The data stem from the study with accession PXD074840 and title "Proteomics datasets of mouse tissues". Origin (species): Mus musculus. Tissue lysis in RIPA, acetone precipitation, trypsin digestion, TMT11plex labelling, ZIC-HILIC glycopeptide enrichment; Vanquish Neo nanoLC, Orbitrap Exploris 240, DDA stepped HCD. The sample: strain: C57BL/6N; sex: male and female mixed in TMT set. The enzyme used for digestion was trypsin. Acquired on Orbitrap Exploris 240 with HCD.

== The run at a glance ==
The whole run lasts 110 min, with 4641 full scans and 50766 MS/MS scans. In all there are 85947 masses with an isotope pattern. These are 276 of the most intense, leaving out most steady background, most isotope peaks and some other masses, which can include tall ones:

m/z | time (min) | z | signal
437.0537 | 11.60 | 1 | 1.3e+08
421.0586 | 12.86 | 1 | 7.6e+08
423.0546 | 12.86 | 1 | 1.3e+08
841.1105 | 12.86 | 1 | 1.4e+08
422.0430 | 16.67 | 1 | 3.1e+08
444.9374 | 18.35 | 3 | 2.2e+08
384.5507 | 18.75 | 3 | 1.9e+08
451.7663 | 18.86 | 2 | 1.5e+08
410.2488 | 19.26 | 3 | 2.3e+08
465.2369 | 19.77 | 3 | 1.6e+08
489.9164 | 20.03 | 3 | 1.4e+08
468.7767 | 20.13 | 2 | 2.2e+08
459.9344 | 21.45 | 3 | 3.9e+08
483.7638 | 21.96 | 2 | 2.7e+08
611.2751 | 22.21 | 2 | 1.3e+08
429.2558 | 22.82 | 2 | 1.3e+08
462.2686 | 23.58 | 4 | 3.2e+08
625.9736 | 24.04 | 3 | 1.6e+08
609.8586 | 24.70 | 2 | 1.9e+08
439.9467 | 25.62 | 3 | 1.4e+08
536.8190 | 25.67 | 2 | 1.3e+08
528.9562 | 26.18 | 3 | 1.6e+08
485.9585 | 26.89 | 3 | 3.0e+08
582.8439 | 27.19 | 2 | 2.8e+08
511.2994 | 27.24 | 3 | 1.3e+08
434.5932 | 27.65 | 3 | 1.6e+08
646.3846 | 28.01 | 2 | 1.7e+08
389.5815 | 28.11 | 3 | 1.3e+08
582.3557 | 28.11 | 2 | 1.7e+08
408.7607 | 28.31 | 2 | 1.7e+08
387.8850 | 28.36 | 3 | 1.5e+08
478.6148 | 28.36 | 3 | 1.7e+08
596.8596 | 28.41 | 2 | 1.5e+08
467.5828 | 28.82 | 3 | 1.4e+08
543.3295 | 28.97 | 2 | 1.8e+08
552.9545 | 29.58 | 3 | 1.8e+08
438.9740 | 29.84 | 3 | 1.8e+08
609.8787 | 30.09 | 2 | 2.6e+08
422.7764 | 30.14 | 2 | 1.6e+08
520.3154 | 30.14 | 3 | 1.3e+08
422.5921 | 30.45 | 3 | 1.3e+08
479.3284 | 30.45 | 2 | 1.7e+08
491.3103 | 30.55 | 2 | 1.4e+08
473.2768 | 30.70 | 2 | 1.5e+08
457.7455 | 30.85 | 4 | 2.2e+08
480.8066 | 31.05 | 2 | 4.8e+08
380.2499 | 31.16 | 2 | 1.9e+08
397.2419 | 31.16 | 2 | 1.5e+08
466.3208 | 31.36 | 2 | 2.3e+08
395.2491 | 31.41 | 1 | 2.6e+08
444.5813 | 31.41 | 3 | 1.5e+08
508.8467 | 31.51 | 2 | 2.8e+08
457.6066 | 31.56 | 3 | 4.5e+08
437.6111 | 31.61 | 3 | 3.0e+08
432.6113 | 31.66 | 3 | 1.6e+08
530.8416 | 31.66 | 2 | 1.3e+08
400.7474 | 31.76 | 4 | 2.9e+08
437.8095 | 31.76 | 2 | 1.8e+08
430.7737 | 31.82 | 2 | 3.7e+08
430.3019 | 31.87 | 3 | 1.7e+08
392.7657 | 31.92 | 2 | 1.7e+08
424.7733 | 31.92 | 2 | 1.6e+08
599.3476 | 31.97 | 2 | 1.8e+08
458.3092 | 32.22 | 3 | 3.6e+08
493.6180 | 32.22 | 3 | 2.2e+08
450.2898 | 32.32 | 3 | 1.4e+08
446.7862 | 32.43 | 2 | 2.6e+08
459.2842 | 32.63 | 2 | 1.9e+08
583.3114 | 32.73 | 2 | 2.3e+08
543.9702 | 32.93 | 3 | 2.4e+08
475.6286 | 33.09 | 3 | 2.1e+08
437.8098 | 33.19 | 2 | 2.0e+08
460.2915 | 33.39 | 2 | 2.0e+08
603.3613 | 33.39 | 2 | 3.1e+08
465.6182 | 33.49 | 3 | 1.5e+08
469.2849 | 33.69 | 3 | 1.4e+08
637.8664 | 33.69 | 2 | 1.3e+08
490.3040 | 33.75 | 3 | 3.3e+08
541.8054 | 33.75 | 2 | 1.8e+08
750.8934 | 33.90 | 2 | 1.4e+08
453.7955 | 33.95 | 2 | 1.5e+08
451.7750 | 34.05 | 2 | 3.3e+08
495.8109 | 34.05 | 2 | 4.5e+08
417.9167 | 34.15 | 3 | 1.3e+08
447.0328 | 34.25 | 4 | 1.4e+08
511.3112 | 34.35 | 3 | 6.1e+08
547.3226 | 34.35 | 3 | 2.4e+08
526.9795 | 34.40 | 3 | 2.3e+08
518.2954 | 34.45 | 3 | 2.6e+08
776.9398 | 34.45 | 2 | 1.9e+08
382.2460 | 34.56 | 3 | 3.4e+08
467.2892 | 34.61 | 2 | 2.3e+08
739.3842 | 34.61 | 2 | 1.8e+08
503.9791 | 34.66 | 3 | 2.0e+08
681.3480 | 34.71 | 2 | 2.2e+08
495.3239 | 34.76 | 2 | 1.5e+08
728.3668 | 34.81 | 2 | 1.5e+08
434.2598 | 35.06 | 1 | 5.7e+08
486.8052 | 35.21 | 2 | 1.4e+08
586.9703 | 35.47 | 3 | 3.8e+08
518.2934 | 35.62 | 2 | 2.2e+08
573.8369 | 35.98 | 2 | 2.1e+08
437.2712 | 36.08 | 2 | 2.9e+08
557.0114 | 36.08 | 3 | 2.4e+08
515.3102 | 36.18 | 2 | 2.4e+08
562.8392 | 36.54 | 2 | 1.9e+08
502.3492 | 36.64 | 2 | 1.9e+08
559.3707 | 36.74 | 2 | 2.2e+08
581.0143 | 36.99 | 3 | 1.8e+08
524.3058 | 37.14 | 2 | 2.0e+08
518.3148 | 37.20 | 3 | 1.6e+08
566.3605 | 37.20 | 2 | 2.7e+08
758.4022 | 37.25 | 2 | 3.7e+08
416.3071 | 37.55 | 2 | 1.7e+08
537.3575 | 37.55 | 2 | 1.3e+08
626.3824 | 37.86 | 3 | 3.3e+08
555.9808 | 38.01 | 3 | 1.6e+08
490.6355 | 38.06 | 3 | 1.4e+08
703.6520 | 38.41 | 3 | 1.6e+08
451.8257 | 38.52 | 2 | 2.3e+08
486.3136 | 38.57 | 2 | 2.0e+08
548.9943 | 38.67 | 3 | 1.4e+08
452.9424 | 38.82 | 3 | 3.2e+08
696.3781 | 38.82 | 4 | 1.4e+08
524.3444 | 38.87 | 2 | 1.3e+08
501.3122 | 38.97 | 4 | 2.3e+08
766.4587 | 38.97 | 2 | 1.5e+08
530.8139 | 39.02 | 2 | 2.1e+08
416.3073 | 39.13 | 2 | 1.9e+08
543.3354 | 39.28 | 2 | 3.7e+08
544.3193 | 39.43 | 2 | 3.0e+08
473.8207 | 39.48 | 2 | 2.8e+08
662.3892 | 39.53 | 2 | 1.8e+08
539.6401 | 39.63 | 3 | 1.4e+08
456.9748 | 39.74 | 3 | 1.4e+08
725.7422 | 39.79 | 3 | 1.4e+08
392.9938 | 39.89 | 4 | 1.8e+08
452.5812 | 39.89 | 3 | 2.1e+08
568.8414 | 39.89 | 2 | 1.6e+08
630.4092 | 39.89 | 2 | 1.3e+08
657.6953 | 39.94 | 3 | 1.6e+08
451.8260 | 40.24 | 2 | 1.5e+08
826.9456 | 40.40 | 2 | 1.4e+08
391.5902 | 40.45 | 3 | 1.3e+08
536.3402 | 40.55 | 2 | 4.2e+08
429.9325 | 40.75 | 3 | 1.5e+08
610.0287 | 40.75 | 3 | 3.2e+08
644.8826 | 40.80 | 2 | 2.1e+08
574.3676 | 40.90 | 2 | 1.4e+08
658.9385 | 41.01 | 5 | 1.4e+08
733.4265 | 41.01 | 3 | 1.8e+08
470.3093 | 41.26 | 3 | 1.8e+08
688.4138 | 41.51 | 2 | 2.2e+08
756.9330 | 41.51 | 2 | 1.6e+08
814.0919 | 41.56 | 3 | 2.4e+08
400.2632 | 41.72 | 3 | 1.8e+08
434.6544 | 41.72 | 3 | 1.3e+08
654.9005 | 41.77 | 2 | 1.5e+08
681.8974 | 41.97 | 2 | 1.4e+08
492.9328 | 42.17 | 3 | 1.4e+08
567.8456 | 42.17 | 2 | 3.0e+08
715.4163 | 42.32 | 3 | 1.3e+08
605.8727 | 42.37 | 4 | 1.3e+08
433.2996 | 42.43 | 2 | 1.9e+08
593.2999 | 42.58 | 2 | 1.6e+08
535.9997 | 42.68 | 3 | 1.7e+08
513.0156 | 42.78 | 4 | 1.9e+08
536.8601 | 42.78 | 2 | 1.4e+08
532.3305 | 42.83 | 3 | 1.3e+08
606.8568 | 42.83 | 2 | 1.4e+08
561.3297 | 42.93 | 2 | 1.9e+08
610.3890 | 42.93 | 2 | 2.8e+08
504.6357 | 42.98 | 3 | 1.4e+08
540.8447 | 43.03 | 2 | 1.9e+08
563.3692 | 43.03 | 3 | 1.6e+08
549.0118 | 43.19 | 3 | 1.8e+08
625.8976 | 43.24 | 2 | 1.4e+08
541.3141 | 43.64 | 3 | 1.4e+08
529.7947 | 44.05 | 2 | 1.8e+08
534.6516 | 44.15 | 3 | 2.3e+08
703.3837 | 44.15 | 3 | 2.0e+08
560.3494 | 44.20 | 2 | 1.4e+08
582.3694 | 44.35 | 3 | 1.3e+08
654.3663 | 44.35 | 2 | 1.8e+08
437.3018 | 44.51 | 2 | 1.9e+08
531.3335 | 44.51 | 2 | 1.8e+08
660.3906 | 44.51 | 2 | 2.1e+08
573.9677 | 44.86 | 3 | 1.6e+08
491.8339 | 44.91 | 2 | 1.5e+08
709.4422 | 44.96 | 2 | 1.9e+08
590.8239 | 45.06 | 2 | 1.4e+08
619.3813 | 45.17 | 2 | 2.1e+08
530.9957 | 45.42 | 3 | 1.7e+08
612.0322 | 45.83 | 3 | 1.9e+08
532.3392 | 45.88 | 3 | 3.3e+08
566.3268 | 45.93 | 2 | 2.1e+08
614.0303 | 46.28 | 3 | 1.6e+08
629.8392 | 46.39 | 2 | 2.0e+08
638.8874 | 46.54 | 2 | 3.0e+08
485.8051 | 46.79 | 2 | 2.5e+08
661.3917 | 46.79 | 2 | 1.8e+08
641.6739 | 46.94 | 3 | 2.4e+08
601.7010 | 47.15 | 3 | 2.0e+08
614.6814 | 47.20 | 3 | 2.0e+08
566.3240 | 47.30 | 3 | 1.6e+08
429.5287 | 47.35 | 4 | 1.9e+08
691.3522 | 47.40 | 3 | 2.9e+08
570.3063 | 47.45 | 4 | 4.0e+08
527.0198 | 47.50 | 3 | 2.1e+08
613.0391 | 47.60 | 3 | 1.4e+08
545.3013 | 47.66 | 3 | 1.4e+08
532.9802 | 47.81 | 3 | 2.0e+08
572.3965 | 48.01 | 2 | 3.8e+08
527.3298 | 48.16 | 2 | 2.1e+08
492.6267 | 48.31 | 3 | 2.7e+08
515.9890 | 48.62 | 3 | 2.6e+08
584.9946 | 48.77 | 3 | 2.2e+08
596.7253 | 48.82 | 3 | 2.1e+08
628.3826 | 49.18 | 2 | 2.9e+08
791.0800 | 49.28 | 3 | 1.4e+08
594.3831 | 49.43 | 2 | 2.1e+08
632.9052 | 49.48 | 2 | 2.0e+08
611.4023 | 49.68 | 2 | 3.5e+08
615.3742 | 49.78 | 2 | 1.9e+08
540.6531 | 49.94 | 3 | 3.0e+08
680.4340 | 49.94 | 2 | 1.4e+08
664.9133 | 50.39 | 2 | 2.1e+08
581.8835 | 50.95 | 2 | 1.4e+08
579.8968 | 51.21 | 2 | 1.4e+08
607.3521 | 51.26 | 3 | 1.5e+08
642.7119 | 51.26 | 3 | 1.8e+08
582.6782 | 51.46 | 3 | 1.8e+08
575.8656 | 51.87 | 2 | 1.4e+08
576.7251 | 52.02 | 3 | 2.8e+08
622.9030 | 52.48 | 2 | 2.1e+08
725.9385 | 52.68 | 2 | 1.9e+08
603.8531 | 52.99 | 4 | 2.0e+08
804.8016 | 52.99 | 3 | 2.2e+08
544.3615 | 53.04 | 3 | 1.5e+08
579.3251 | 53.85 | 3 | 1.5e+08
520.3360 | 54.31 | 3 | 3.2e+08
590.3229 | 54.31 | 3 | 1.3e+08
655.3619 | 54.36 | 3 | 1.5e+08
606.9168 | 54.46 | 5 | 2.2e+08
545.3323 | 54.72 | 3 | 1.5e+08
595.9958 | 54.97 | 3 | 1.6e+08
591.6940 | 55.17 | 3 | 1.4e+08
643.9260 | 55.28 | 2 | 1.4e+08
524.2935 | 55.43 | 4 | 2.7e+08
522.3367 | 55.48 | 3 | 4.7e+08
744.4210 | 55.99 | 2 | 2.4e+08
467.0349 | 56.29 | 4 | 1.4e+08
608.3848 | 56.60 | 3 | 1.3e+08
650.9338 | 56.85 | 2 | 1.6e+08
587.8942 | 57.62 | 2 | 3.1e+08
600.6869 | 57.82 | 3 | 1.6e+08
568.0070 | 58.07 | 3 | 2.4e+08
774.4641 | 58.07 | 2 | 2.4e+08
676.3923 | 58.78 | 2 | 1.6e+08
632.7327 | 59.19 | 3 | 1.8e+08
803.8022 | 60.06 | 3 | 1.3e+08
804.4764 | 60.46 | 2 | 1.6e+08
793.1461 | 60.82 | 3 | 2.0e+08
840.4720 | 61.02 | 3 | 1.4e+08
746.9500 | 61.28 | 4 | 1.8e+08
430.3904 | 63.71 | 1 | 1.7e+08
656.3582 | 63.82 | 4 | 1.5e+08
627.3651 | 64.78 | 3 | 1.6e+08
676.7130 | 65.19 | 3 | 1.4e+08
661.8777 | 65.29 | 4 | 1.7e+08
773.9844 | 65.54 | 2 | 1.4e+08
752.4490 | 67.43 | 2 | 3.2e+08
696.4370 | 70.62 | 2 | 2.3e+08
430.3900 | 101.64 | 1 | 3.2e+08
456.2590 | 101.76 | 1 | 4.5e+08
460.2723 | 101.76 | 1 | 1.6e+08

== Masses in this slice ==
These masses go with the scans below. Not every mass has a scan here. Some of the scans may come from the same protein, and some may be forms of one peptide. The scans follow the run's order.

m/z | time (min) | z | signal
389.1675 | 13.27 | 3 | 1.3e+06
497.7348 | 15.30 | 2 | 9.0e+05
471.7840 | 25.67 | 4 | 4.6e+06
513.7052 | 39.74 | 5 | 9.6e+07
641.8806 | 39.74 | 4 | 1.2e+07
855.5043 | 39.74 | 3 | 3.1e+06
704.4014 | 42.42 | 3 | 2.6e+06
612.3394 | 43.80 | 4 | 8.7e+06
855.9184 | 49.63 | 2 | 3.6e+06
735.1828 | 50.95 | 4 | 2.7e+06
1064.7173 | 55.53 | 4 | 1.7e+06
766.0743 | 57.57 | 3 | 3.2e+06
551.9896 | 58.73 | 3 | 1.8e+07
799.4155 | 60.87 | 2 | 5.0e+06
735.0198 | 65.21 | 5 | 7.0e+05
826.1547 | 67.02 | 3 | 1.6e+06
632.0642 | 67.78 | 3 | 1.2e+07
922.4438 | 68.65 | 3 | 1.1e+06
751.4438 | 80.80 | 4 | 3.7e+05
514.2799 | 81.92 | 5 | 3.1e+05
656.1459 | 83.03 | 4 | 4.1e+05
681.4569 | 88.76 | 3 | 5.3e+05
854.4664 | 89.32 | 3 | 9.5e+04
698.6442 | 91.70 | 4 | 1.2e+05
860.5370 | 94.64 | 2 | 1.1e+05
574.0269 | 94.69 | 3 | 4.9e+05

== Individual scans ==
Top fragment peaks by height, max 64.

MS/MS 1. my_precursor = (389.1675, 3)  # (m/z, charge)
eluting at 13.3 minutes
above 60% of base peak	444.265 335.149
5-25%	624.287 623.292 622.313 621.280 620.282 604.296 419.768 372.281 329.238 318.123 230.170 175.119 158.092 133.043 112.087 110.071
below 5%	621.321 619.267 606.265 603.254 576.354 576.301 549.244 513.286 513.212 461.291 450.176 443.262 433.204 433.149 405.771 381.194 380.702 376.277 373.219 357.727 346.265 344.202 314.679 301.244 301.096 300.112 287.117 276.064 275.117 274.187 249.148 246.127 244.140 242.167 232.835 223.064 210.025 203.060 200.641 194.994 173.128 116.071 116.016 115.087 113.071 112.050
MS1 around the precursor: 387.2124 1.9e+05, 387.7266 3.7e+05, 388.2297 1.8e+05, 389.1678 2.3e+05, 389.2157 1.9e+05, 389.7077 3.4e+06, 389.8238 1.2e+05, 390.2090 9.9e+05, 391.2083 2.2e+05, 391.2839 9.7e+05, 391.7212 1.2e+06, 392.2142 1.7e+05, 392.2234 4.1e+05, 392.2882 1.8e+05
Candidates, best first: no reliable match

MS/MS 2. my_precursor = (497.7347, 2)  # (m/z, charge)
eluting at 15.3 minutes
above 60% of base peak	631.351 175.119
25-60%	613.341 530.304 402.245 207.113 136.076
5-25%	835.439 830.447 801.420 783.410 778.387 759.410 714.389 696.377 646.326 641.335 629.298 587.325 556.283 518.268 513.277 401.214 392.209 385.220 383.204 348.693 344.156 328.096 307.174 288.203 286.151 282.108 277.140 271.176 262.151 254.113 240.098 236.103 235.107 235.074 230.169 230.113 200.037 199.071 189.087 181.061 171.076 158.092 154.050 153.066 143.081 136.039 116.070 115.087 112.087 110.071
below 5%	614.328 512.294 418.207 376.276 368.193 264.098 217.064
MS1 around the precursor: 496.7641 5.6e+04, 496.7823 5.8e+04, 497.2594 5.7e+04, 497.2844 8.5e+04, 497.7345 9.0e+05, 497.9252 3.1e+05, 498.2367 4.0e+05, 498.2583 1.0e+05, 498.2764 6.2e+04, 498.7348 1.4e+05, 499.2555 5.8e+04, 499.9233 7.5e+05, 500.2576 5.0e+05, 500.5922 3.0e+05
Candidates, best first:
* (+42.01)-SSM(+15.99)TQNLR (99%)
From: Acyl-coenzyme A thioesterase 13 (Acot13, Q9CQR4)
Peak assignments: 112.087 -> imm(R-NH3), 158.092 -> y1-NH3, 175.119 -> y1, 189.087 -> a2, 199.071 -> b2-H2O, 217.064 -> int. SM(+15.99)-H2O, 230.113 -> int. TQ, 235.074 -> int. SM(+15.99), 271.176 -> y2-NH3, 288.203 -> y2, 307.174 -> y5-H2O²⁺, 344.156 -> int. TQN, 385.220 -> y3-NH3, 402.245 -> y3, 512.294 -> y4-H2O, 513.277 -> y4-NH3, 530.304 -> y4, 613.341 -> y5-H2O, 614.328 -> y5-NH3, 631.351 -> y5, 714.389 -> y6-CH4SO, 778.387 -> y6, 801.420 -> y7-CH4SO

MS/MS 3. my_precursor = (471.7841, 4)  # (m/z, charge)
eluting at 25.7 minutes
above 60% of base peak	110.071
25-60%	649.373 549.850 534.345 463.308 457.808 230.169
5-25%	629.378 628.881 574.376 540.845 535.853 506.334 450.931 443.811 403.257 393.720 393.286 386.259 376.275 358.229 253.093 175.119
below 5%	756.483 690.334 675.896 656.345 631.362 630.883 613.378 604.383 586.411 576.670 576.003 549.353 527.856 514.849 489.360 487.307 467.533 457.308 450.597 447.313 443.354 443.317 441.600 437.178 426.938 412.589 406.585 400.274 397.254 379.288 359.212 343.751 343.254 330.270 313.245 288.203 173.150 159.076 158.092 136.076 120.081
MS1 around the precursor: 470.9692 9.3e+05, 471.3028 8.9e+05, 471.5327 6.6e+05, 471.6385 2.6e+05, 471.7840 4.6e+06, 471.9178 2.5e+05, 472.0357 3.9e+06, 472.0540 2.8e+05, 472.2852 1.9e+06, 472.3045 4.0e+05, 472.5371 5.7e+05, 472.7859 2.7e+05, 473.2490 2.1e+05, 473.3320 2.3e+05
Candidates, best first:
* (+229.16)-VK(+229.16)VEPSHDASK(+229.16) (99%)
From: Filamin-A (Flna, Q8BTM8)
Peak assignments: 110.071 -> imm(H), 159.076 -> int. AS, 230.169 -> tag ion, 253.093 -> int. HD, 343.751 -> b2²⁺, 376.275 -> y1, 393.286 -> b3²⁺, 393.720 -> y5²⁺, 412.589 -> b7³⁺, 437.178 -> int. PSHD, 450.931 -> b8³⁺, 457.808 -> b4²⁺, 463.308 -> y2, 467.533 -> parent-NH3⁴⁺, 506.334 -> b5²⁺, 534.345 -> y3, 540.845 -> b6-H2O²⁺, 549.850 -> b6²⁺, 631.362 -> y4-H2O, 649.373 -> y4, 675.896 -> b8²⁺

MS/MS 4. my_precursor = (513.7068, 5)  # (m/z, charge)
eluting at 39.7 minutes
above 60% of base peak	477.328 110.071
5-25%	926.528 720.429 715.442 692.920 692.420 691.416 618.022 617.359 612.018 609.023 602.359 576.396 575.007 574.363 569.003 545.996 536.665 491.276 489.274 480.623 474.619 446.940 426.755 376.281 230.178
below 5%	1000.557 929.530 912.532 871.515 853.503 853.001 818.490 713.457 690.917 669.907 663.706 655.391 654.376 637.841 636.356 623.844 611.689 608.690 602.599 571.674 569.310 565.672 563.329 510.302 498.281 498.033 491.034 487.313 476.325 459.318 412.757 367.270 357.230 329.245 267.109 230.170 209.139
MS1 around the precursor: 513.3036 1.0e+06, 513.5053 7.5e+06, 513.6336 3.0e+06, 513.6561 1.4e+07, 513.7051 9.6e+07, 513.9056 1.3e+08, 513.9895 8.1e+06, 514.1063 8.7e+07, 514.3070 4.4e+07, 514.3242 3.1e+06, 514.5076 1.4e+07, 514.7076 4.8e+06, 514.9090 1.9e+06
Candidates, best first:
* (+229.16)-VC(+57.02)LLHEK(+229.16)TPVSEHVTK(+229.16) (90%)
From: Albumin (Alb, P07724)
Peak assignments: 110.071 -> imm(H), 230.170 -> tag ion, 267.109 -> int. HE, 329.245 -> b1, 357.230 -> y4²⁺, 376.281 -> y1, 426.755 -> b5²⁺, 446.940 -> b7³⁺, 459.318 -> y2-H2O, 477.328 -> y2, 480.623 -> b8³⁺, 487.313 -> int. EK(+229.16), 489.274 -> b2, 491.276 -> b6²⁺, 510.302 -> parent-NH3⁵⁺, 545.996 -> b10³⁺, 563.329 -> y8²⁺, 571.674 -> y11³⁺, 574.363 -> a3, 575.007 -> b11³⁺, 576.396 -> y3, 602.359 -> b3, 617.359 -> y12³⁺, 618.022 -> b12³⁺, 663.706 -> b13³⁺, 669.907 -> b7²⁺, 713.457 -> y4, 715.442 -> b4, 720.429 -> b8²⁺, 818.490 -> b10²⁺, 853.001 -> b11-H2O²⁺, 853.503 -> b11-NH3²⁺, 926.528 -> b12²⁺, 929.530 -> y6

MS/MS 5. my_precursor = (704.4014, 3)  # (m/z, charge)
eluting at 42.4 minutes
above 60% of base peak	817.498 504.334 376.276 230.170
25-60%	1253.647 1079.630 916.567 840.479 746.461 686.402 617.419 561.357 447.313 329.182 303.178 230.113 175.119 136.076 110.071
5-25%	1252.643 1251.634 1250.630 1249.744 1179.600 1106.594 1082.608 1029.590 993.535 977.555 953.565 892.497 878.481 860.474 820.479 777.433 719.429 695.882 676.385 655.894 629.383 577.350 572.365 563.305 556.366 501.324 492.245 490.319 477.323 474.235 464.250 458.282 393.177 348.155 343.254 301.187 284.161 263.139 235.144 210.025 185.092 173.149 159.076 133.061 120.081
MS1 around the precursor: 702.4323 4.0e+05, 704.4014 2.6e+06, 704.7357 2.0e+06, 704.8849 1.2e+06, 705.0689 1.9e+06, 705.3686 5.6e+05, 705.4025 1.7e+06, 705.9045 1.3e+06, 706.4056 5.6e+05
Candidates, best first:
* (+229.16)-VTAQGPGLEPSGNIANK(+229.16) (99%)
From: Filamin-A (Flna, Q8BTM8)
Peak assignments: 230.170 -> tag ion, 376.276 -> y1, 490.319 -> y2, 501.324 -> b3, 561.357 -> y3, 629.383 -> b4, 686.402 -> b5, 840.479 -> b7, 953.565 -> b8, 1029.590 -> y8, 1082.608 -> b9

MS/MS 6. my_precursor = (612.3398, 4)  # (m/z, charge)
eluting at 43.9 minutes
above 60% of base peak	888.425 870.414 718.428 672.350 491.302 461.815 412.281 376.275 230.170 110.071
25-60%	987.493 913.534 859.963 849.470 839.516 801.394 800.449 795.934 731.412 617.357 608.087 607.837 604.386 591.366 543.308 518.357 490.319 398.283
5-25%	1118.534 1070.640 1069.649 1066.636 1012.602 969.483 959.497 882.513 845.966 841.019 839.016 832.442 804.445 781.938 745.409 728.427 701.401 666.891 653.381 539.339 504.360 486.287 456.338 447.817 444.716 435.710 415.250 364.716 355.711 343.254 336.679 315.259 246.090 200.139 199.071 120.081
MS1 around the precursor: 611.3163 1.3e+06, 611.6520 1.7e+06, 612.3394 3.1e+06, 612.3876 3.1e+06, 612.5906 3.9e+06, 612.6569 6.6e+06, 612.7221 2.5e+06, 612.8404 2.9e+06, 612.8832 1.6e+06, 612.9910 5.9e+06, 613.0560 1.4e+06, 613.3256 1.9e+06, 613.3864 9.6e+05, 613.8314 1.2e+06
Candidates, best first:
* (+229.16)-LIC(+57.02)EMK(+229.16)VEEQHTNK(+229.16) (99%)
From: Acyl-coenzyme A thioesterase 13 (Acot13, Q9CQR4)
Peak assignments: 110.071 -> imm(H), 230.170 -> tag ion, 315.259 -> a1, 343.254 -> b1, 355.711 -> y4-H2O²⁺, 364.716 -> y4²⁺, 376.275 -> y1, 456.338 -> b2, 490.319 -> y2, 591.366 -> y3, 607.837 -> parent-H2O⁴⁺, 608.087 -> parent-NH3⁴⁺, 617.357 -> b6²⁺, 666.891 -> b7²⁺, 728.427 -> y4, 731.412 -> b8²⁺, 745.409 -> b4, 795.934 -> b9²⁺, 859.963 -> b10²⁺, 987.493 -> y12-NH3²⁺
Probable co-eluting peptide: (+229.16)-ANAGEESVMNLDK(+229.16) (3+, m/z 612.66): 415.250 -> b2, 486.287 -> b3, 491.302 -> y2, 543.308 -> b4, 604.386 -> y3, 672.350 -> b5, 718.428 -> y4, 801.394 -> b6, 849.470 -> y5, 888.425 -> b7, 1118.534 -> b9

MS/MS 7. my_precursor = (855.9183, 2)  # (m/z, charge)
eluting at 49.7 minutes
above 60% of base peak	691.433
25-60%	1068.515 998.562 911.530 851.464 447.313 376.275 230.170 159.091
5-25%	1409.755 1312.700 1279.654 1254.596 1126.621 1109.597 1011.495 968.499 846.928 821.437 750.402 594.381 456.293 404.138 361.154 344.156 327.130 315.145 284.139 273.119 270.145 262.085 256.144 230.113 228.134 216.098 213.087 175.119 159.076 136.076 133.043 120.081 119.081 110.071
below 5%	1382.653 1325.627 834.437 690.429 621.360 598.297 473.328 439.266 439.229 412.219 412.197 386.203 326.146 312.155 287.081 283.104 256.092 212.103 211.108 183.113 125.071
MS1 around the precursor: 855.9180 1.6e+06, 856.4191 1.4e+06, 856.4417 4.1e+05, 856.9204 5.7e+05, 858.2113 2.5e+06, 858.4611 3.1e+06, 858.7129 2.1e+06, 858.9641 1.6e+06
Candidates, best first:
* LNTGAWGC(+57.02)C(+57.02)PFAK(+229.16) (99%)
From: Progranulin (Grn, P28798)
Peak assignments: 120.081 -> imm(F), 133.043 -> imm(C(cam)), 159.076 -> int. TG, 159.091 -> imm(W), 211.108 -> b2-NH3, 212.103 -> int. TGA-H2O, 216.098 -> int. NT, 228.134 -> b2, 230.113 -> int. TGA, 230.170 -> tag ion, 273.119 -> int. NTG, 312.155 -> b3-NH3, 315.145 -> int. GAW, 344.156 -> int. NTGA, 376.275 -> y1, 386.203 -> b4, 404.138 -> int. WGC(+57.02), 439.229 -> b5-H2O, 447.313 -> y2, 594.381 -> y3, 691.433 -> y4, 834.437 -> y5-NH3, 851.464 -> y5, 1011.495 -> y6, 1068.515 -> y7, 1254.596 -> y8, 1325.627 -> y9, 1382.653 -> y10

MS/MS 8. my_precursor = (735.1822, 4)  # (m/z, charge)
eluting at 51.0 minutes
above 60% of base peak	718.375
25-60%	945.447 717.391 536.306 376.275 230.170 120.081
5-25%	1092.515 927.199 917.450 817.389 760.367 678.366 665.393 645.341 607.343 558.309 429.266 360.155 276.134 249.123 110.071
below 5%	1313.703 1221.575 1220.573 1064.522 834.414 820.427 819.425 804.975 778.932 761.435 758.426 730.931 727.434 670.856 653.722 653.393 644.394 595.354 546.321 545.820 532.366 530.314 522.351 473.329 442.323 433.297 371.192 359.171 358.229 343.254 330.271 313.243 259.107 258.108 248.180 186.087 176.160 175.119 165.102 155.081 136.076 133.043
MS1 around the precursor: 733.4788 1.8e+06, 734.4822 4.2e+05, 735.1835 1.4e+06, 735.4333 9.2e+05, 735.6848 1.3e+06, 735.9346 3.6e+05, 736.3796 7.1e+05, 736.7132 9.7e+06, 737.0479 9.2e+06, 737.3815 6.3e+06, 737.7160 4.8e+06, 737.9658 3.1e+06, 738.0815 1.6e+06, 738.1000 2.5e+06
Candidates, best first:
* (+229.16)-VSGLGDK(+229.16)VDVGK(+229.16)DQEFTVK(+229.16) (60%)
From: Filamin-A (Flna, Q8BTM8), if the peptide is right
Peak assignments: 120.081 -> imm(F), 230.170 -> tag ion, 376.275 -> y1, 653.393 -> b13³⁺, 653.722 -> b13³⁺+i, 665.393 -> b9²⁺, 727.434 -> y13³⁺, 730.931 -> parent-NH3⁴⁺, 758.426 -> b6, 804.975 -> y10²⁺

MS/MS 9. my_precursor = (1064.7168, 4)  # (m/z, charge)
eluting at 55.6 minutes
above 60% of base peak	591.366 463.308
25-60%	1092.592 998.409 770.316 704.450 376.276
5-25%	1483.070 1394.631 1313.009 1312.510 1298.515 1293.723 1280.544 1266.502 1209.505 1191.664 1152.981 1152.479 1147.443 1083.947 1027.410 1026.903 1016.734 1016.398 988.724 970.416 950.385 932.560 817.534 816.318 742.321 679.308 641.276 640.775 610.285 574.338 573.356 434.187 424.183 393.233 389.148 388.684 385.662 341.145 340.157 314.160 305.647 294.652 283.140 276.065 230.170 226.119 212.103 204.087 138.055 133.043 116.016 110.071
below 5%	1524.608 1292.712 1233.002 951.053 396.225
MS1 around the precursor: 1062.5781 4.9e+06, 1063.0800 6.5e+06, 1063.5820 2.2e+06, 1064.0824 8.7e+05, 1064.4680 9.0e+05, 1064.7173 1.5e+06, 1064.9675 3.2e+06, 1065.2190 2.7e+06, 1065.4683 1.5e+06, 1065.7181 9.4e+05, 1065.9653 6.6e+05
Candidates, best first:
* (+229.16)-YGC(+57.02)C(+57.02)PMPNAIC(+57.02)C(+57.02)SDHLHC(+57.02)C(+57.02)PQDTVC(+57.02)DLIQSK(+229.16) with an M+1 precursor (95%)
From: Progranulin (Grn, P28798)
Peak assignments: 110.071 -> imm(H), 133.043 -> imm(C(cam)), 212.103 -> int. PN, 226.119 -> int. PQ, 230.170 -> tag ion, 276.065 -> int. C(+57.02)D, 283.140 -> int. PNA, 341.145 -> int. PQD, 376.276 -> y1, 389.148 -> int. C(+57.02)DL, 393.233 -> b1, 396.225 -> int. PNAI, 463.308 -> y2, 573.356 -> y3-H2O, 574.338 -> y3-NH3, 591.366 -> y3, 610.285 -> b3, 704.450 -> y4, 742.321 -> a4, 770.316 -> b4, 817.534 -> y5, 932.560 -> y6, 970.416 -> a6, 998.409 -> b6, 1026.903 -> b15²⁺, 1027.410 -> b15²⁺+i, 1092.592 -> y7, 1191.664 -> y8, 1209.505 -> b8, 1280.544 -> b9, 1292.712 -> y9, 1293.723 -> y9+i

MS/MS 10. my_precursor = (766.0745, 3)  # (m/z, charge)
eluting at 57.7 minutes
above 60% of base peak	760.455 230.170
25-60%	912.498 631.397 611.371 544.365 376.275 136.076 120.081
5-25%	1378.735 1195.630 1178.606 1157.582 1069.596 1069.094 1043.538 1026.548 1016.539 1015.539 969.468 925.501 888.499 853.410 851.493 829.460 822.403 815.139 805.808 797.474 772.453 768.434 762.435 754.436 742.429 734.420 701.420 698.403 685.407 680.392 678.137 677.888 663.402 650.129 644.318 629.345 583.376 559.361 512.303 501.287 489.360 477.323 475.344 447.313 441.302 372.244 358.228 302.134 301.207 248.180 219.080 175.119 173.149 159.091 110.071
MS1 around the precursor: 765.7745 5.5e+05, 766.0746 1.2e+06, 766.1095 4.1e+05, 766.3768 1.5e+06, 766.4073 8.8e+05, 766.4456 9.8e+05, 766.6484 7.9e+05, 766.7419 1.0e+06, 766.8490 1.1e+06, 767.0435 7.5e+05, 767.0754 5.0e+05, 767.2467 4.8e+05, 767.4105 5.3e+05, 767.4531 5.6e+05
Candidates, best first:
* (+229.16)-GAPGVSVDMNITYMSPAK(+229.16) (99%)
From: Acyl-coenzyme A thioesterase 13 (Acot13, Q9CQR4)
Peak assignments: 136.076 -> imm(Y), 230.170 -> tag ion, 302.134 -> int. SVD, 358.228 -> b2, 376.275 -> y1, 447.313 -> y2, 512.303 -> b4, 544.365 -> y3, 583.376 -> a5, 611.371 -> b5, 631.397 -> y4, 680.392 -> b6-H2O, 698.403 -> b6, 762.435 -> y5, 797.474 -> b7, 912.498 -> b8, 925.501 -> y6, 1015.539 -> a9, 1026.548 -> y7, 1043.538 -> b9, 1157.582 -> b10

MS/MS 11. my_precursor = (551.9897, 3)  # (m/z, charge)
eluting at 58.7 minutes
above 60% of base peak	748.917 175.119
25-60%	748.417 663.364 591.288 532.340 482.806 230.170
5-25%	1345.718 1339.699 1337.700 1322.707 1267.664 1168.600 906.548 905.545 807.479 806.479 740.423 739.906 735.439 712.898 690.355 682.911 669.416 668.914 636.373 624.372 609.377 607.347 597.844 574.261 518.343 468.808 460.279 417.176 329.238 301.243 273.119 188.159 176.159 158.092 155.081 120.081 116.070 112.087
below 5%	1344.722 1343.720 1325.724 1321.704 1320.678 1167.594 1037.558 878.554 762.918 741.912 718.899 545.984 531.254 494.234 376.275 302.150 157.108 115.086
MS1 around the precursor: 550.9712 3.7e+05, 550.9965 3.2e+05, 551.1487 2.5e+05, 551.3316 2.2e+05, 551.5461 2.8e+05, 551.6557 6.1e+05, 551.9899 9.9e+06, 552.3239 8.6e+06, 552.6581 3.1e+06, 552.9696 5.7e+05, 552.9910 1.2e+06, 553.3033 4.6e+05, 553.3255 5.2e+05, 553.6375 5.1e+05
Candidates, best first:
* (+229.16)-VMFK(+229.16)VPGFDR (99%)
From: Acyl-coenzyme A thioesterase 13 (Acot13, Q9CQR4)
Peak assignments: 112.087 -> imm(R-NH3), 120.081 -> imm(F), 155.081 -> int. PG, 157.108 -> y1-H2O, 158.092 -> y1-NH3, 175.119 -> y1, 230.170 -> tag ion, 273.119 -> y2-NH3, 301.243 -> a1, 302.150 -> int. PGF, 329.238 -> b1, 417.176 -> int. PGFD, 460.279 -> b2, 482.806 -> b4²⁺, 494.234 -> y4, 532.340 -> b5²⁺, 545.984 -> parent-H2O³⁺, 574.261 -> y5-NH3, 591.288 -> y5, 597.844 -> y8²⁺, 607.347 -> b3, 609.377 -> b7²⁺, 636.373 -> int. MFK(+229.16), 663.364 -> y9²⁺, 682.911 -> b8²⁺, 690.355 -> y6, 735.439 -> int. MFK(+229.16)V, 740.423 -> b9²⁺, 1325.724 -> y9

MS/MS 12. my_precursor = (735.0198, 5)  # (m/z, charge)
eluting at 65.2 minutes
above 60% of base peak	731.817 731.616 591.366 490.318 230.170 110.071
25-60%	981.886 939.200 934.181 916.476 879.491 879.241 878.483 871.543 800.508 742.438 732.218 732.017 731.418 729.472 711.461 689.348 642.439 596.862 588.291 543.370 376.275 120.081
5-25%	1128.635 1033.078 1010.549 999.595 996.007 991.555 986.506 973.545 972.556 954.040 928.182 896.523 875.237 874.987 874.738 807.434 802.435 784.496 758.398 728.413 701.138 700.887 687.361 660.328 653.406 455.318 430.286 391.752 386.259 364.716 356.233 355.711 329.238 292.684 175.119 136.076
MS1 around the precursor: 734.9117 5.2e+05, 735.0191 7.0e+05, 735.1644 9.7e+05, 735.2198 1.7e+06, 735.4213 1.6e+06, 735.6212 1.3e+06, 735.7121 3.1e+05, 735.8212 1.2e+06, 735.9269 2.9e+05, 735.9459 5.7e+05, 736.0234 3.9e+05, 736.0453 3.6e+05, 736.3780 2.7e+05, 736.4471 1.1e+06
Relative to scan 6, the neutral mass is about 1224.73 Da heavier. The peaks in common include scan 6's y1, y2, y3 and y4²⁺.
Candidates, best first:
* (+229.16)-VTLVSAAPEK(+229.16)LIC(+57.02)EMK(+229.16)VEEQHTNK(+229.16) (99%)
From: Acyl-coenzyme A thioesterase 13 (Acot13, Q9CQR4)
Peak assignments: 110.071 -> imm(H), 230.170 -> tag ion, 329.238 -> b1, 355.711 -> y4-H2O²⁺, 364.716 -> y4²⁺, 376.275 -> y1, 430.286 -> b2, 490.318 -> y2, 543.370 -> b3, 591.366 -> y3, 642.439 -> b4, 711.461 -> b5-H2O, 729.472 -> b5, 731.418 -> parent-H2O⁵⁺, 731.616 -> parent-NH3⁵⁺, 731.817 -> parent-NH3⁵⁺+i, 732.017 -> parent-NH3⁵⁺+2i, 732.218 -> parent-NH3⁵⁺+3i, 784.496 -> b11²⁺, 800.508 -> b6, 871.543 -> b7, 934.181 -> y17³⁺, 939.200 -> b19³⁺, 981.886 -> b20³⁺, 996.007 -> y12²⁺, 1010.549 -> y20³⁺
Probable co-eluting peptide: (+229.16)-VMDNLNLPK(+229.16)PQQIDIAVPANMR (4+, m/z 734.66): 175.119 -> y1, 588.291 -> y5, 687.361 -> y6, 689.348 -> b4, 758.398 -> y7, 802.435 -> b5, 916.476 -> b6, 986.506 -> y9

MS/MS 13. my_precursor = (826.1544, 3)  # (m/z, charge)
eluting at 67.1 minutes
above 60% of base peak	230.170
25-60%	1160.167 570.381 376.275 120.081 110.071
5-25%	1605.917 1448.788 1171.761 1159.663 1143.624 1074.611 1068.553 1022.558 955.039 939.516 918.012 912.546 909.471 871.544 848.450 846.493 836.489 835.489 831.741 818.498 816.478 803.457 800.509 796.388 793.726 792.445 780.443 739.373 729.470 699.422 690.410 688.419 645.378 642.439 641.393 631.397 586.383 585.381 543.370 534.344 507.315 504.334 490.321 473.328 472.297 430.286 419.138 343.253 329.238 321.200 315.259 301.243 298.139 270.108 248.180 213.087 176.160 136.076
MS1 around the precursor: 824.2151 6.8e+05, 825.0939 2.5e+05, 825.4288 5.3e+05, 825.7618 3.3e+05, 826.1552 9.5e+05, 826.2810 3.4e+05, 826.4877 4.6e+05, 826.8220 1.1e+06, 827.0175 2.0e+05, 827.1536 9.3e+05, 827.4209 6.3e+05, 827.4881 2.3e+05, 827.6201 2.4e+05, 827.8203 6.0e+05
Compared with scan 12, the neutral mass is about 1194.62 Da lighter. Recurring here: scan 12's b1, b2, b3, b4, b5, b6, b7 and y1.
Candidates, best first:
* (+229.16)-VTLVSAAPEK(+229.16)LIC(+57.02)EMK(+229.16) (99%)
From: Acyl-coenzyme A thioesterase 13 (Acot13, Q9CQR4)
Peak assignments: 230.170 -> tag ion, 298.139 -> int. APE, 301.243 -> a1, 329.238 -> b1, 376.275 -> y1, 430.286 -> b2, 507.315 -> y2, 543.370 -> b3, 642.439 -> b4, 690.410 -> y7²⁺, 729.470 -> b5, 796.388 -> y4, 800.509 -> b6, 803.457 -> y9²⁺, 871.544 -> b7, 909.471 -> y5, 912.546 -> b13-NH3²⁺, 918.012 -> y12²⁺, 1022.558 -> y6, 1074.611 -> y15²⁺, 1605.917 -> y9

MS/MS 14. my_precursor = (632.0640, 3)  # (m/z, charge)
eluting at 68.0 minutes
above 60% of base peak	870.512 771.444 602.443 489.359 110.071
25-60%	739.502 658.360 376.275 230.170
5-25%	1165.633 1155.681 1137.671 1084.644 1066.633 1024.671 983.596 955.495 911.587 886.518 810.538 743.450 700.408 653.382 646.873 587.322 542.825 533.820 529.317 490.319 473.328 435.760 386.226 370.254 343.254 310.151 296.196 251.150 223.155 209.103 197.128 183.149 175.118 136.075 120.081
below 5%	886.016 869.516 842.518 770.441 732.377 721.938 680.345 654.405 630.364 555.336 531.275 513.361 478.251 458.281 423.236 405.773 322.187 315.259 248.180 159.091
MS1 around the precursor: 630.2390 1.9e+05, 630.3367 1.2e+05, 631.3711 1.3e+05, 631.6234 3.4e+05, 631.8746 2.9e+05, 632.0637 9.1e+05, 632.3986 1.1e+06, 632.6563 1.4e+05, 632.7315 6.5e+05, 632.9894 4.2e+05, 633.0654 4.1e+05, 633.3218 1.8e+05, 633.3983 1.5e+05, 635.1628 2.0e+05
Candidates, best first:
* (+229.16)-IGEEIVITAHILK(+229.16) (99%)
From: Acyl-coenzyme A thioesterase 13 (Acot13, Q9CQR4)
Peak assignments: 110.071 -> imm(H), 209.103 -> int. AH, 223.155 -> int. HI-CO, 230.170 -> tag ion, 251.150 -> int. HI, 310.151 -> int. TAH, 315.259 -> a1, 322.187 -> int. AHI, 343.254 -> b1, 370.254 -> y4²⁺, 376.275 -> y1, 405.773 -> y5²⁺, 423.236 -> int. ITAH, 489.359 -> y2, 529.317 -> b3, 602.443 -> y3, 630.364 -> a4, 646.873 -> b10²⁺, 658.360 -> b4, 739.502 -> y4, 743.450 -> a5, 771.444 -> b5, 810.538 -> y5, 842.518 -> a6, 870.512 -> b6, 911.587 -> y6, 983.596 -> b7, 1024.671 -> y7, 1066.633 -> b8-H2O, 1084.644 -> b8, 1137.671 -> b9-H2O, 1155.681 -> b9

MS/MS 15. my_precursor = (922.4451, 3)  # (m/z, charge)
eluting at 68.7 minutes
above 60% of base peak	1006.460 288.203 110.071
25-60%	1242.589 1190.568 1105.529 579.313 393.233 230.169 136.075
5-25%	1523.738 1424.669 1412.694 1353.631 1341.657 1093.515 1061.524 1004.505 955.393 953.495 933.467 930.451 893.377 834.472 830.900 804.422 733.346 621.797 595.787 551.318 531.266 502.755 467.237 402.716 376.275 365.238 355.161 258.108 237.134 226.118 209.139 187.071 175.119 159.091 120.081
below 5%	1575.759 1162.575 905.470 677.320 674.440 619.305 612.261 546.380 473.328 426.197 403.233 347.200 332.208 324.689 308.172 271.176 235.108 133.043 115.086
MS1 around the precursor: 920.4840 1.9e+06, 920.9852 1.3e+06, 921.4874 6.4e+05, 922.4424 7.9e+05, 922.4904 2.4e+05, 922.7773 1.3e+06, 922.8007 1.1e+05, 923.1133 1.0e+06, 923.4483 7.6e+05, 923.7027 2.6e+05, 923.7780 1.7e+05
Candidates, best first:
* (+229.16)-YWPQEAGEYAVHVLC(+57.02)NSEDIR (99%)
From: Filamin-A (Flna, Q8BTM8)
Peak assignments: 110.071 -> imm(H), 133.043 -> imm(C(cam)), 136.075 -> imm(Y), 159.091 -> imm(W), 175.119 -> y1, 187.071 -> int. GE, 209.139 -> int. VH-CO, 226.118 -> int. PQ, 230.169 -> tag ion, 235.108 -> int. YA, 237.134 -> int. VH, 258.108 -> int. QE, 271.176 -> y2-NH3, 288.203 -> y2, 308.172 -> int. AVH, 355.161 -> int. PQE, 365.238 -> a1, 393.233 -> b1, 403.233 -> y3, 426.197 -> int. PQEA, 551.318 -> a2, 579.313 -> b2, 612.261 -> int. PQEAGE, 619.305 -> y5, 621.797 -> y10²⁺, 733.346 -> y6, 804.422 -> b4, 830.900 -> b12²⁺, 893.377 -> y7, 905.470 -> a5, 933.467 -> b5, 1004.505 -> b6, 1006.460 -> y8, 1061.524 -> b7, 1105.529 -> y9, 1162.575 -> a8, 1190.568 -> b8, 1242.589 -> y10, 1341.657 -> y11, 1353.631 -> b9, 1412.694 -> y12, 1424.669 -> b10, 1523.738 -> b11, 1575.759 -> y13

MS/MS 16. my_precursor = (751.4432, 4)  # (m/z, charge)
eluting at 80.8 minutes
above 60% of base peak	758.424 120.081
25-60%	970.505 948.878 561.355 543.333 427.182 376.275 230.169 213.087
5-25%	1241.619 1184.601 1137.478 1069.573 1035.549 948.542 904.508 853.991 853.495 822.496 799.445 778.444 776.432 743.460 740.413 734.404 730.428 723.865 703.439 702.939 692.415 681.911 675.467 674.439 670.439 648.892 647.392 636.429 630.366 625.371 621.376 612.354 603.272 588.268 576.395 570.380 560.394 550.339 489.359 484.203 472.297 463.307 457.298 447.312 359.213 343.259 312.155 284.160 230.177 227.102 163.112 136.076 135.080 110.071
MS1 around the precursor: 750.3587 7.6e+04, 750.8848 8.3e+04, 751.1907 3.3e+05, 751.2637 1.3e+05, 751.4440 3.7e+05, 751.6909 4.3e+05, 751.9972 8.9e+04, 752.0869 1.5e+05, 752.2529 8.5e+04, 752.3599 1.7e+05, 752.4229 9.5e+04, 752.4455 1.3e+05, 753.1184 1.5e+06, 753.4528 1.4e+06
Candidates, best first:
* (+229.16)-ILVDLERLDWDK(+229.16)AWDVTVK(+229.16) with an M+1 precursor (65%)
From: Glycogen phosphorylase, muscle form (Pygm, Q9WUB3), if the peptide is right
Peak assignments: 343.259 -> b1, 376.275 -> y1, 576.395 -> y3, 648.892 -> b9²⁺, 670.439 -> b4, 675.467 -> y4, 702.939 -> y8²⁺, 703.439 -> y8²⁺+i, 740.413 -> y14³⁺, 776.432 -> b15³⁺, 799.445 -> b11²⁺, 853.495 -> y10²⁺, 853.991 -> y10²⁺+i

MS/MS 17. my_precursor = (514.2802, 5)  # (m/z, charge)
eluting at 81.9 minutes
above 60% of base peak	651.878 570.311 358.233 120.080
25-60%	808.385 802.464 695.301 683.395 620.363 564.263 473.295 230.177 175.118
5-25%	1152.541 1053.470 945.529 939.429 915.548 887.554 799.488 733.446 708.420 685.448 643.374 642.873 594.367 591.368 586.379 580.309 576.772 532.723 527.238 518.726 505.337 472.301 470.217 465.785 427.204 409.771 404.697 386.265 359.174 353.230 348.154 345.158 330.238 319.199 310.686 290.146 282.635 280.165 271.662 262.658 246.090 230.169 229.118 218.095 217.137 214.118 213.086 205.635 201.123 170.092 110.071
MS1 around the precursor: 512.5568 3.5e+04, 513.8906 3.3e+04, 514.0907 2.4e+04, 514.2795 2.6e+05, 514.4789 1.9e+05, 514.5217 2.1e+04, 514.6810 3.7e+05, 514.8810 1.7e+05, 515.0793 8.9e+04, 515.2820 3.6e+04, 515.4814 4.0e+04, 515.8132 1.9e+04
Candidates, best first:
* (+229.16)-QPDLFK(+229.16)DIVNMLMHHDR (99%)
From: Glycogen phosphorylase, muscle form (Pygm, Q9WUB3)
Peak assignments: 110.071 -> imm(H), 120.080 -> imm(F), 175.118 -> y1, 201.123 -> int. DL-CO, 213.086 -> int. PD, 214.118 -> int. VN, 218.095 -> int. NM-CO, 229.118 -> int. DL, 230.169 -> tag ion, 246.090 -> int. NM, 282.635 -> y4²⁺, 290.146 -> y2, 330.238 -> a1, 345.158 -> int. VNM, 348.154 -> y5²⁺, 358.233 -> b1, 359.174 -> int. NML, 404.697 -> y6²⁺, 427.204 -> y3, 470.217 -> y7²⁺, 518.726 -> y8-NH3²⁺, 527.238 -> y8²⁺, 564.263 -> y4, 570.311 -> b3, 576.772 -> y9²⁺, 586.379 -> int. K(+229.16)DI, 594.367 -> b6²⁺, 620.363 -> int. FK(+229.16)D, 642.873 -> b7-H2O²⁺, 643.374 -> b7-H2O²⁺+i, 651.878 -> b7²⁺, 683.395 -> b4, 685.448 -> int. K(+229.16)DIV, 695.301 -> y5, 708.420 -> b8²⁺, 733.446 -> int. DLFK(+229.16), 808.385 -> y6, 939.429 -> y7, 945.529 -> int. PDLFK(+229.16)D, 1053.470 -> y8, 1152.541 -> y9

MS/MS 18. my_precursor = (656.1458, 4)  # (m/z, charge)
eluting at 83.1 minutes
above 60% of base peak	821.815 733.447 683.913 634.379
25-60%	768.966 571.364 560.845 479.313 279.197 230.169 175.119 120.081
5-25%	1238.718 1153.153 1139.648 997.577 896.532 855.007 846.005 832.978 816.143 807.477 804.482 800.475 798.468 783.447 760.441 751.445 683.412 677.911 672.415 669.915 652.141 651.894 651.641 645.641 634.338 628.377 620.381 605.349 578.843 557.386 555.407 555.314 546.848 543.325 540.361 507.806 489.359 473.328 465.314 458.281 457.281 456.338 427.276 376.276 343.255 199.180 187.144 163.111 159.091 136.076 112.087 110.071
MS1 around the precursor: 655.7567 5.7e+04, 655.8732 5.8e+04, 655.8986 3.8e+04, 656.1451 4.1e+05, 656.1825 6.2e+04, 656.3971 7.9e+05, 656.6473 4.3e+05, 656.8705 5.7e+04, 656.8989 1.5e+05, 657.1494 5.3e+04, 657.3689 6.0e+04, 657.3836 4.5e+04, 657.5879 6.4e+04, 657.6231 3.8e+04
Candidates, best first:
* (+229.16)-LK(+229.16)QEYFVVAATLQDIIRR (99%)
From: Glycogen phosphorylase, muscle form (Pygm, Q9WUB3) (or a close relative)
Peak assignments: 112.087 -> imm(R-NH3), 120.081 -> imm(F), 136.076 -> imm(Y), 175.119 -> y1, 230.169 -> tag ion, 279.197 -> y4²⁺, 343.255 -> b1, 427.276 -> y3-NH3, 457.281 -> y7²⁺, 479.313 -> b4²⁺, 507.806 -> y8²⁺, 540.361 -> y4-NH3, 543.325 -> y9²⁺, 557.386 -> y4, 560.845 -> b5²⁺, 578.843 -> y10²⁺, 628.377 -> y11²⁺, 634.379 -> b6²⁺, 651.641 -> parent-H2O⁴⁺, 651.894 -> parent-NH3⁴⁺, 652.141 -> parent-NH3⁴⁺+i, 672.415 -> y5, 677.911 -> y12²⁺, 683.913 -> b7²⁺, 733.447 -> b8²⁺, 751.445 -> y13²⁺, 760.441 -> y17³⁺, 768.966 -> b9²⁺, 783.447 -> y6-NH3, 800.475 -> y6, 804.482 -> b10²⁺, 832.978 -> y14²⁺, 846.005 -> b11-H2O²⁺, 855.007 -> b11²⁺, 896.532 -> y7-NH3, 997.577 -> y8-NH3, 1139.648 -> y10-NH3, 1238.718 -> y11-NH3

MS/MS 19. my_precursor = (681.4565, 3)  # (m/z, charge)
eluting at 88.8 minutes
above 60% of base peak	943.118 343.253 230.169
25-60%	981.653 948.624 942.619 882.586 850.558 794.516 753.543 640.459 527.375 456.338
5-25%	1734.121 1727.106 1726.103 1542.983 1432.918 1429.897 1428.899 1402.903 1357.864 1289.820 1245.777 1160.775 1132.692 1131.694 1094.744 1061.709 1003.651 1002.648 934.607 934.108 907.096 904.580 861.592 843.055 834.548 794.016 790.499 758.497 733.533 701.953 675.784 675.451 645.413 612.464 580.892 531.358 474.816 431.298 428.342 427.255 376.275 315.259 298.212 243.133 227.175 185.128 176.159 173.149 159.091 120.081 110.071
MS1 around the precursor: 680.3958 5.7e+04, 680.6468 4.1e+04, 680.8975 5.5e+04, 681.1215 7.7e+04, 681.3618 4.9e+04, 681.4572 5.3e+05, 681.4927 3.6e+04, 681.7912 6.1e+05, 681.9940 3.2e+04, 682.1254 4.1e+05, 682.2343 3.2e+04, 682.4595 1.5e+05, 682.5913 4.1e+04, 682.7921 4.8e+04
Candidates, best first:
* (+229.16)-LIALLEVLSQK(+229.16)K(+229.16) (99%)
From: Filamin-A (Flna, Q8BTM8)
Peak assignments: 185.128 -> int. IA, 227.175 -> int. LL, 230.169 -> tag ion, 243.133 -> int. LE, 298.212 -> int. IAL, 315.259 -> a1, 343.253 -> b1, 376.275 -> y1, 427.255 -> int. ALLE, 428.342 -> a2, 431.298 -> y3²⁺, 456.338 -> b2, 474.816 -> y4²⁺, 527.375 -> b3, 531.358 -> y5²⁺, 580.892 -> y6²⁺, 612.464 -> a4, 640.459 -> b4, 645.413 -> y7²⁺, 675.451 -> parent-H2O³⁺, 675.784 -> parent-NH3³⁺, 701.953 -> y8²⁺, 733.533 -> y2, 753.543 -> b5, 758.497 -> y9²⁺, 794.016 -> y10²⁺, 794.516 -> y10²⁺+i, 850.558 -> y11²⁺, 861.592 -> y3, 882.586 -> b6, 948.624 -> y4, 981.653 -> b7, 1061.709 -> y5, 1094.744 -> b8, 1160.775 -> y6, 1289.820 -> y7, 1402.903 -> y8

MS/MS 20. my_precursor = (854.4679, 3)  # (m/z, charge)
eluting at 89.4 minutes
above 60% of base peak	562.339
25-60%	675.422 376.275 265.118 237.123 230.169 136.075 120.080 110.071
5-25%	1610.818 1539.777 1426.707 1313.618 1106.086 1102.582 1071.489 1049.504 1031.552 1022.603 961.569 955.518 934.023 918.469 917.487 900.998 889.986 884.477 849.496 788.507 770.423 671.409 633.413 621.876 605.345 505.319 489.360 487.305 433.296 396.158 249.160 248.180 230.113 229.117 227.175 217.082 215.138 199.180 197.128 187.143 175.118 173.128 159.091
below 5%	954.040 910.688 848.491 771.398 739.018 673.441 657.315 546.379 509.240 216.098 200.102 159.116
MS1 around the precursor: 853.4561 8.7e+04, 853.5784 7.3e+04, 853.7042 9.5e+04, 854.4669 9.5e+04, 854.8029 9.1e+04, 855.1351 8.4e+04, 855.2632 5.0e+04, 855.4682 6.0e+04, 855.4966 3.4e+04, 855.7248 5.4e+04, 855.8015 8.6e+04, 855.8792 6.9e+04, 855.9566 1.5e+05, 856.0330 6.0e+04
Candidates, best first:
* TYMLFGSDRLELLAYLLGEK(+229.16) (99%)
From: Glutathione S-transferase kappa 1 (Gstk1, Q9DCM2)
Peak assignments: 120.080 -> imm(F), 136.075 -> imm(Y), 199.180 -> int. LL-CO, 227.175 -> int. LL, 230.169 -> tag ion, 237.123 -> a2, 265.118 -> b2, 376.275 -> y1, 396.158 -> b3, 487.305 -> y2-H2O, 505.319 -> y2, 509.240 -> b4, 562.339 -> y3, 657.315 -> b11²⁺, 675.422 -> y4, 788.507 -> y5, 1022.603 -> y7, 1071.489 -> b9, 1313.618 -> b11, 1426.707 -> b12, 1539.777 -> b13, 1610.818 -> b14

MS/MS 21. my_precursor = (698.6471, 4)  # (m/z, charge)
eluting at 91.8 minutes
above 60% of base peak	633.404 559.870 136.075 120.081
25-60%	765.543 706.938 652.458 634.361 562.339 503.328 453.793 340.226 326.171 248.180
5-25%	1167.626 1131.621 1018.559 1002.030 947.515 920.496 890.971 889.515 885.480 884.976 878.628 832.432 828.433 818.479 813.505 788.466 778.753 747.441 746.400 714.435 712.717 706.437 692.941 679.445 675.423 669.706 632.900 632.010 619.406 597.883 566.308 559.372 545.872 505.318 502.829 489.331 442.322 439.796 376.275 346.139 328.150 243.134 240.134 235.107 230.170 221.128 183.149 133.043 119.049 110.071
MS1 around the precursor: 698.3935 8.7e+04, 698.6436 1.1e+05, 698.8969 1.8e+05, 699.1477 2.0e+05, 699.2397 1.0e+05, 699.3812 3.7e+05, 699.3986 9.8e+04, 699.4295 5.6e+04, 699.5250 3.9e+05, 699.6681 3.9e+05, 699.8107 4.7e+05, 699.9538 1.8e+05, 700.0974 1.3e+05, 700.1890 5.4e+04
Candidates, best first:
* (+229.16)-TYMLFGSDRLELLAYLLGEK(+229.16) with an M+1 precursor (85%)
From: Glutathione S-transferase kappa 1 (Gstk1, Q9DCM2)
Peak assignments: 120.081 -> imm(F), 136.075 -> imm(Y), 230.170 -> tag ion, 376.275 -> y1, 505.318 -> y2, 562.339 -> y3, 675.423 -> y4, 828.433 -> b12²⁺, 884.976 -> b13²⁺, 885.480 -> b5, 920.496 -> b14²⁺, 1002.030 -> b15²⁺, 1018.559 -> y16-NH3²⁺

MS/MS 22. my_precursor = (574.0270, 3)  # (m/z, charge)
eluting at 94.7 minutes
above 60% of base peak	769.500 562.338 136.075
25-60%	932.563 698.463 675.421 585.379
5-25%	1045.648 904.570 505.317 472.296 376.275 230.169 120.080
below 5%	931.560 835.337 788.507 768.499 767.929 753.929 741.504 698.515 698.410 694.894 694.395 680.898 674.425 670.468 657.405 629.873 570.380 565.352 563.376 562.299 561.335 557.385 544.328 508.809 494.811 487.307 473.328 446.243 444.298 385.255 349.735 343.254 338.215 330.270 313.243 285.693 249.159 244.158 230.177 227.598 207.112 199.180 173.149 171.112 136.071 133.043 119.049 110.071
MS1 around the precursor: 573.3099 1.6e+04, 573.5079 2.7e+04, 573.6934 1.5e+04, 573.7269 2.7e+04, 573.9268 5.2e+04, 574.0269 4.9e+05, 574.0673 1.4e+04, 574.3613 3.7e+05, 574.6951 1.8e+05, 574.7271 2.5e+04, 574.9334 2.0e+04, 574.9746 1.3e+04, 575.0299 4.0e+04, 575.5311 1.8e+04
Relative to scan 20, this peptide measures about 841.32 Da lighter. Shared peaks include that scan's y1, y2, y3, y4 and y5. Moved by the same mass: scan 20's b11 to 472.296 (b2 here), b12 to 585.379 (b3 here), b13 to 698.463 (b4 here), b14 to 769.500 (b5 here).
Candidates, best first:
* (+229.16)-LELLAYLLGEK(+229.16) (99%)
From: Glutathione S-transferase kappa 1 (Gstk1, Q9DCM2)
Peak assignments: 136.075 -> imm(Y), 171.112 -> int. LG, 230.169 -> tag ion, 244.158 -> y2-H2O²⁺, 338.215 -> y4²⁺, 343.254 -> b1, 376.275 -> y1, 444.298 -> a2, 472.296 -> b2, 487.307 -> y2-H2O, 505.317 -> y2, 544.328 -> y3-H2O, 557.385 -> a3, 562.338 -> y3, 585.379 -> b3, 657.405 -> y4-H2O, 670.468 -> a4, 675.421 -> y4, 680.898 -> y10-NH3²⁺, 698.463 -> b4, 741.504 -> a5, 769.500 -> b5, 788.507 -> y5, 904.570 -> a6, 932.563 -> b6, 1045.648 -> b7

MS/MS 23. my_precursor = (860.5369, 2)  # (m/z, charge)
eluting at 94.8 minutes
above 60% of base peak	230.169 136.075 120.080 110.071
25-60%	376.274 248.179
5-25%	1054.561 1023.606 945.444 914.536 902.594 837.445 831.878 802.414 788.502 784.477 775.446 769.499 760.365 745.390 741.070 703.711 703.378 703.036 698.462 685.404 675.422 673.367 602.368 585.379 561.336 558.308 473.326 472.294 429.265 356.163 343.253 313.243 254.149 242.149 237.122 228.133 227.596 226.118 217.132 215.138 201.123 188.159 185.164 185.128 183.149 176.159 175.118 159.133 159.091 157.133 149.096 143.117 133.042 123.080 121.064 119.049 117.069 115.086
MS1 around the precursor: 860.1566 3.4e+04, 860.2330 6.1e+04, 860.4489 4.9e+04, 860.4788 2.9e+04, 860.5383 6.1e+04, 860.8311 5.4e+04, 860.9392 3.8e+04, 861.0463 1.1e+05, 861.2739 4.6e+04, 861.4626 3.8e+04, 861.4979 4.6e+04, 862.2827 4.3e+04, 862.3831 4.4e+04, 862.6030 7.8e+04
Same neutral mass as scan 22, in a different charge state and at about the same time. Shared peaks include scan 22's b1, b2, b3, b4, b5, y1, y4 and y5.
Candidates, best first:
* (+229.16)-LELLAYLLGEK(+229.16) (99%)
From: Glutathione S-transferase kappa 1 (Gstk1, Q9DCM2)
Peak assignments: 136.075 -> imm(Y), 230.169 -> tag ion, 343.253 -> b1, 376.274 -> y1, 472.294 -> b2, 585.379 -> b3, 675.422 -> y4, 698.462 -> b4, 769.499 -> b5, 788.502 -> y5

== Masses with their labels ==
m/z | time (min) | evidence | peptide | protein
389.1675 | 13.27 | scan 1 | unassigned | -
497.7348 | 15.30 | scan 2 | (+42.01)-SSM(+15.99)TQNLR | Acot13
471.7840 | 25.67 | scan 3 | (+229.16)-VK(+229.16)VEPSHDASK(+229.16) | Flna
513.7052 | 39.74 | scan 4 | (+229.16)-VC(+57.02)LLHEK(+229.16)TPVSEHVTK(+229.16) | Alb
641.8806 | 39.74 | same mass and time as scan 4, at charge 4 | (+229.16)-VC(+57.02)LLHEK(+229.16)TPVSEHVTK(+229.16) | Alb
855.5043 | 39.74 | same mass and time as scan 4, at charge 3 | (+229.16)-VC(+57.02)LLHEK(+229.16)TPVSEHVTK(+229.16) | Alb
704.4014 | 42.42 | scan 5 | (+229.16)-VTAQGPGLEPSGNIANK(+229.16) | Flna
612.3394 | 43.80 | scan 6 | (+229.16)-LIC(+57.02)EMK(+229.16)VEEQHTNK(+229.16) | Acot13
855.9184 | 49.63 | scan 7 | LNTGAWGC(+57.02)C(+57.02)PFAK(+229.16) | Grn
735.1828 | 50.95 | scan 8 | (+229.16)-VSGLGDK(+229.16)VDVGK(+229.16)DQEFTVK(+229.16) (uncertain) | Flna, if the peptide is right
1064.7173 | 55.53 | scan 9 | (+229.16)-YGC(+57.02)C(+57.02)PMPNAIC(+57.02)C(+57.02)SDHLHC(+57.02)C(+57.02)PQDTVC(+57.02)DLIQSK(+229.16) with an M+1 precursor | Grn
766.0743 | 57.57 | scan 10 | (+229.16)-GAPGVSVDMNITYMSPAK(+229.16) | Acot13
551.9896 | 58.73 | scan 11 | (+229.16)-VMFK(+229.16)VPGFDR | Acot13
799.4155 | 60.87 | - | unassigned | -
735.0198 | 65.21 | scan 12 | (+229.16)-VTLVSAAPEK(+229.16)LIC(+57.02)EMK(+229.16)VEEQHTNK(+229.16) | Acot13
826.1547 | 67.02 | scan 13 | (+229.16)-VTLVSAAPEK(+229.16)LIC(+57.02)EMK(+229.16) | Acot13
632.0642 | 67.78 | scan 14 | (+229.16)-IGEEIVITAHILK(+229.16) | Acot13
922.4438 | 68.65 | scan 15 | (+229.16)-YWPQEAGEYAVHVLC(+57.02)NSEDIR | Flna
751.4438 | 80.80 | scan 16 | (+229.16)-ILVDLERLDWDK(+229.16)AWDVTVK(+229.16) with an M+1 precursor (uncertain) | Pygm, if the peptide is right
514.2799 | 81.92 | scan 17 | (+229.16)-QPDLFK(+229.16)DIVNMLMHHDR | Pygm
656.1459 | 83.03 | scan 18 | (+229.16)-LK(+229.16)QEYFVVAATLQDIIRR | Pygm (or a close relative)
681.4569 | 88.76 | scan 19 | (+229.16)-LIALLEVLSQK(+229.16)K(+229.16) | Flna
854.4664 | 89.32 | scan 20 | TYMLFGSDRLELLAYLLGEK(+229.16) | Gstk1
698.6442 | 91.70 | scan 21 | (+229.16)-TYMLFGSDRLELLAYLLGEK(+229.16) with an M+1 precursor | Gstk1
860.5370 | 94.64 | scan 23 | (+229.16)-LELLAYLLGEK(+229.16) | Gstk1
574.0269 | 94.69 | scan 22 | (+229.16)-LELLAYLLGEK(+229.16) | Gstk1

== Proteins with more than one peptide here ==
- Scans 2, 6, 10, 11, 12, 13 and 14: 7 peptides of Acyl-coenzyme A thioesterase 13 (Acot13, Q9CQR4). These scans cover residues 2-9, 14-23, 28-51 and 78-108 of its 140 residues.
- Scans 3, 5, 15 and 19: 4 peptides of Filamin-A (Flna, Q8BTM8). These scans cover residues 77-88, 384-400, 635-655 and 864-874 of its 2647 residues. Scan 8 may belong here too.
- Scans 7 and 9: 2 peptides of Progranulin (Grn, P28798). These scans cover residues 228-258 and 297-309 of its 589 residues.
- Scans 17 and 18: 2 peptides of Glycogen phosphorylase, muscle form (Pygm, Q9WUB3). These scans cover residues 294-311 and 755-771 of its 842 residues. 1 of the peptides could also come from a close relative. Scan 16 may belong here too.
- Scans 20, 21, 22 and 23: 2 peptides of Glutathione S-transferase kappa 1 (Gstk1, Q9DCM2). These scans cover residues 194-213 of its 226 residues.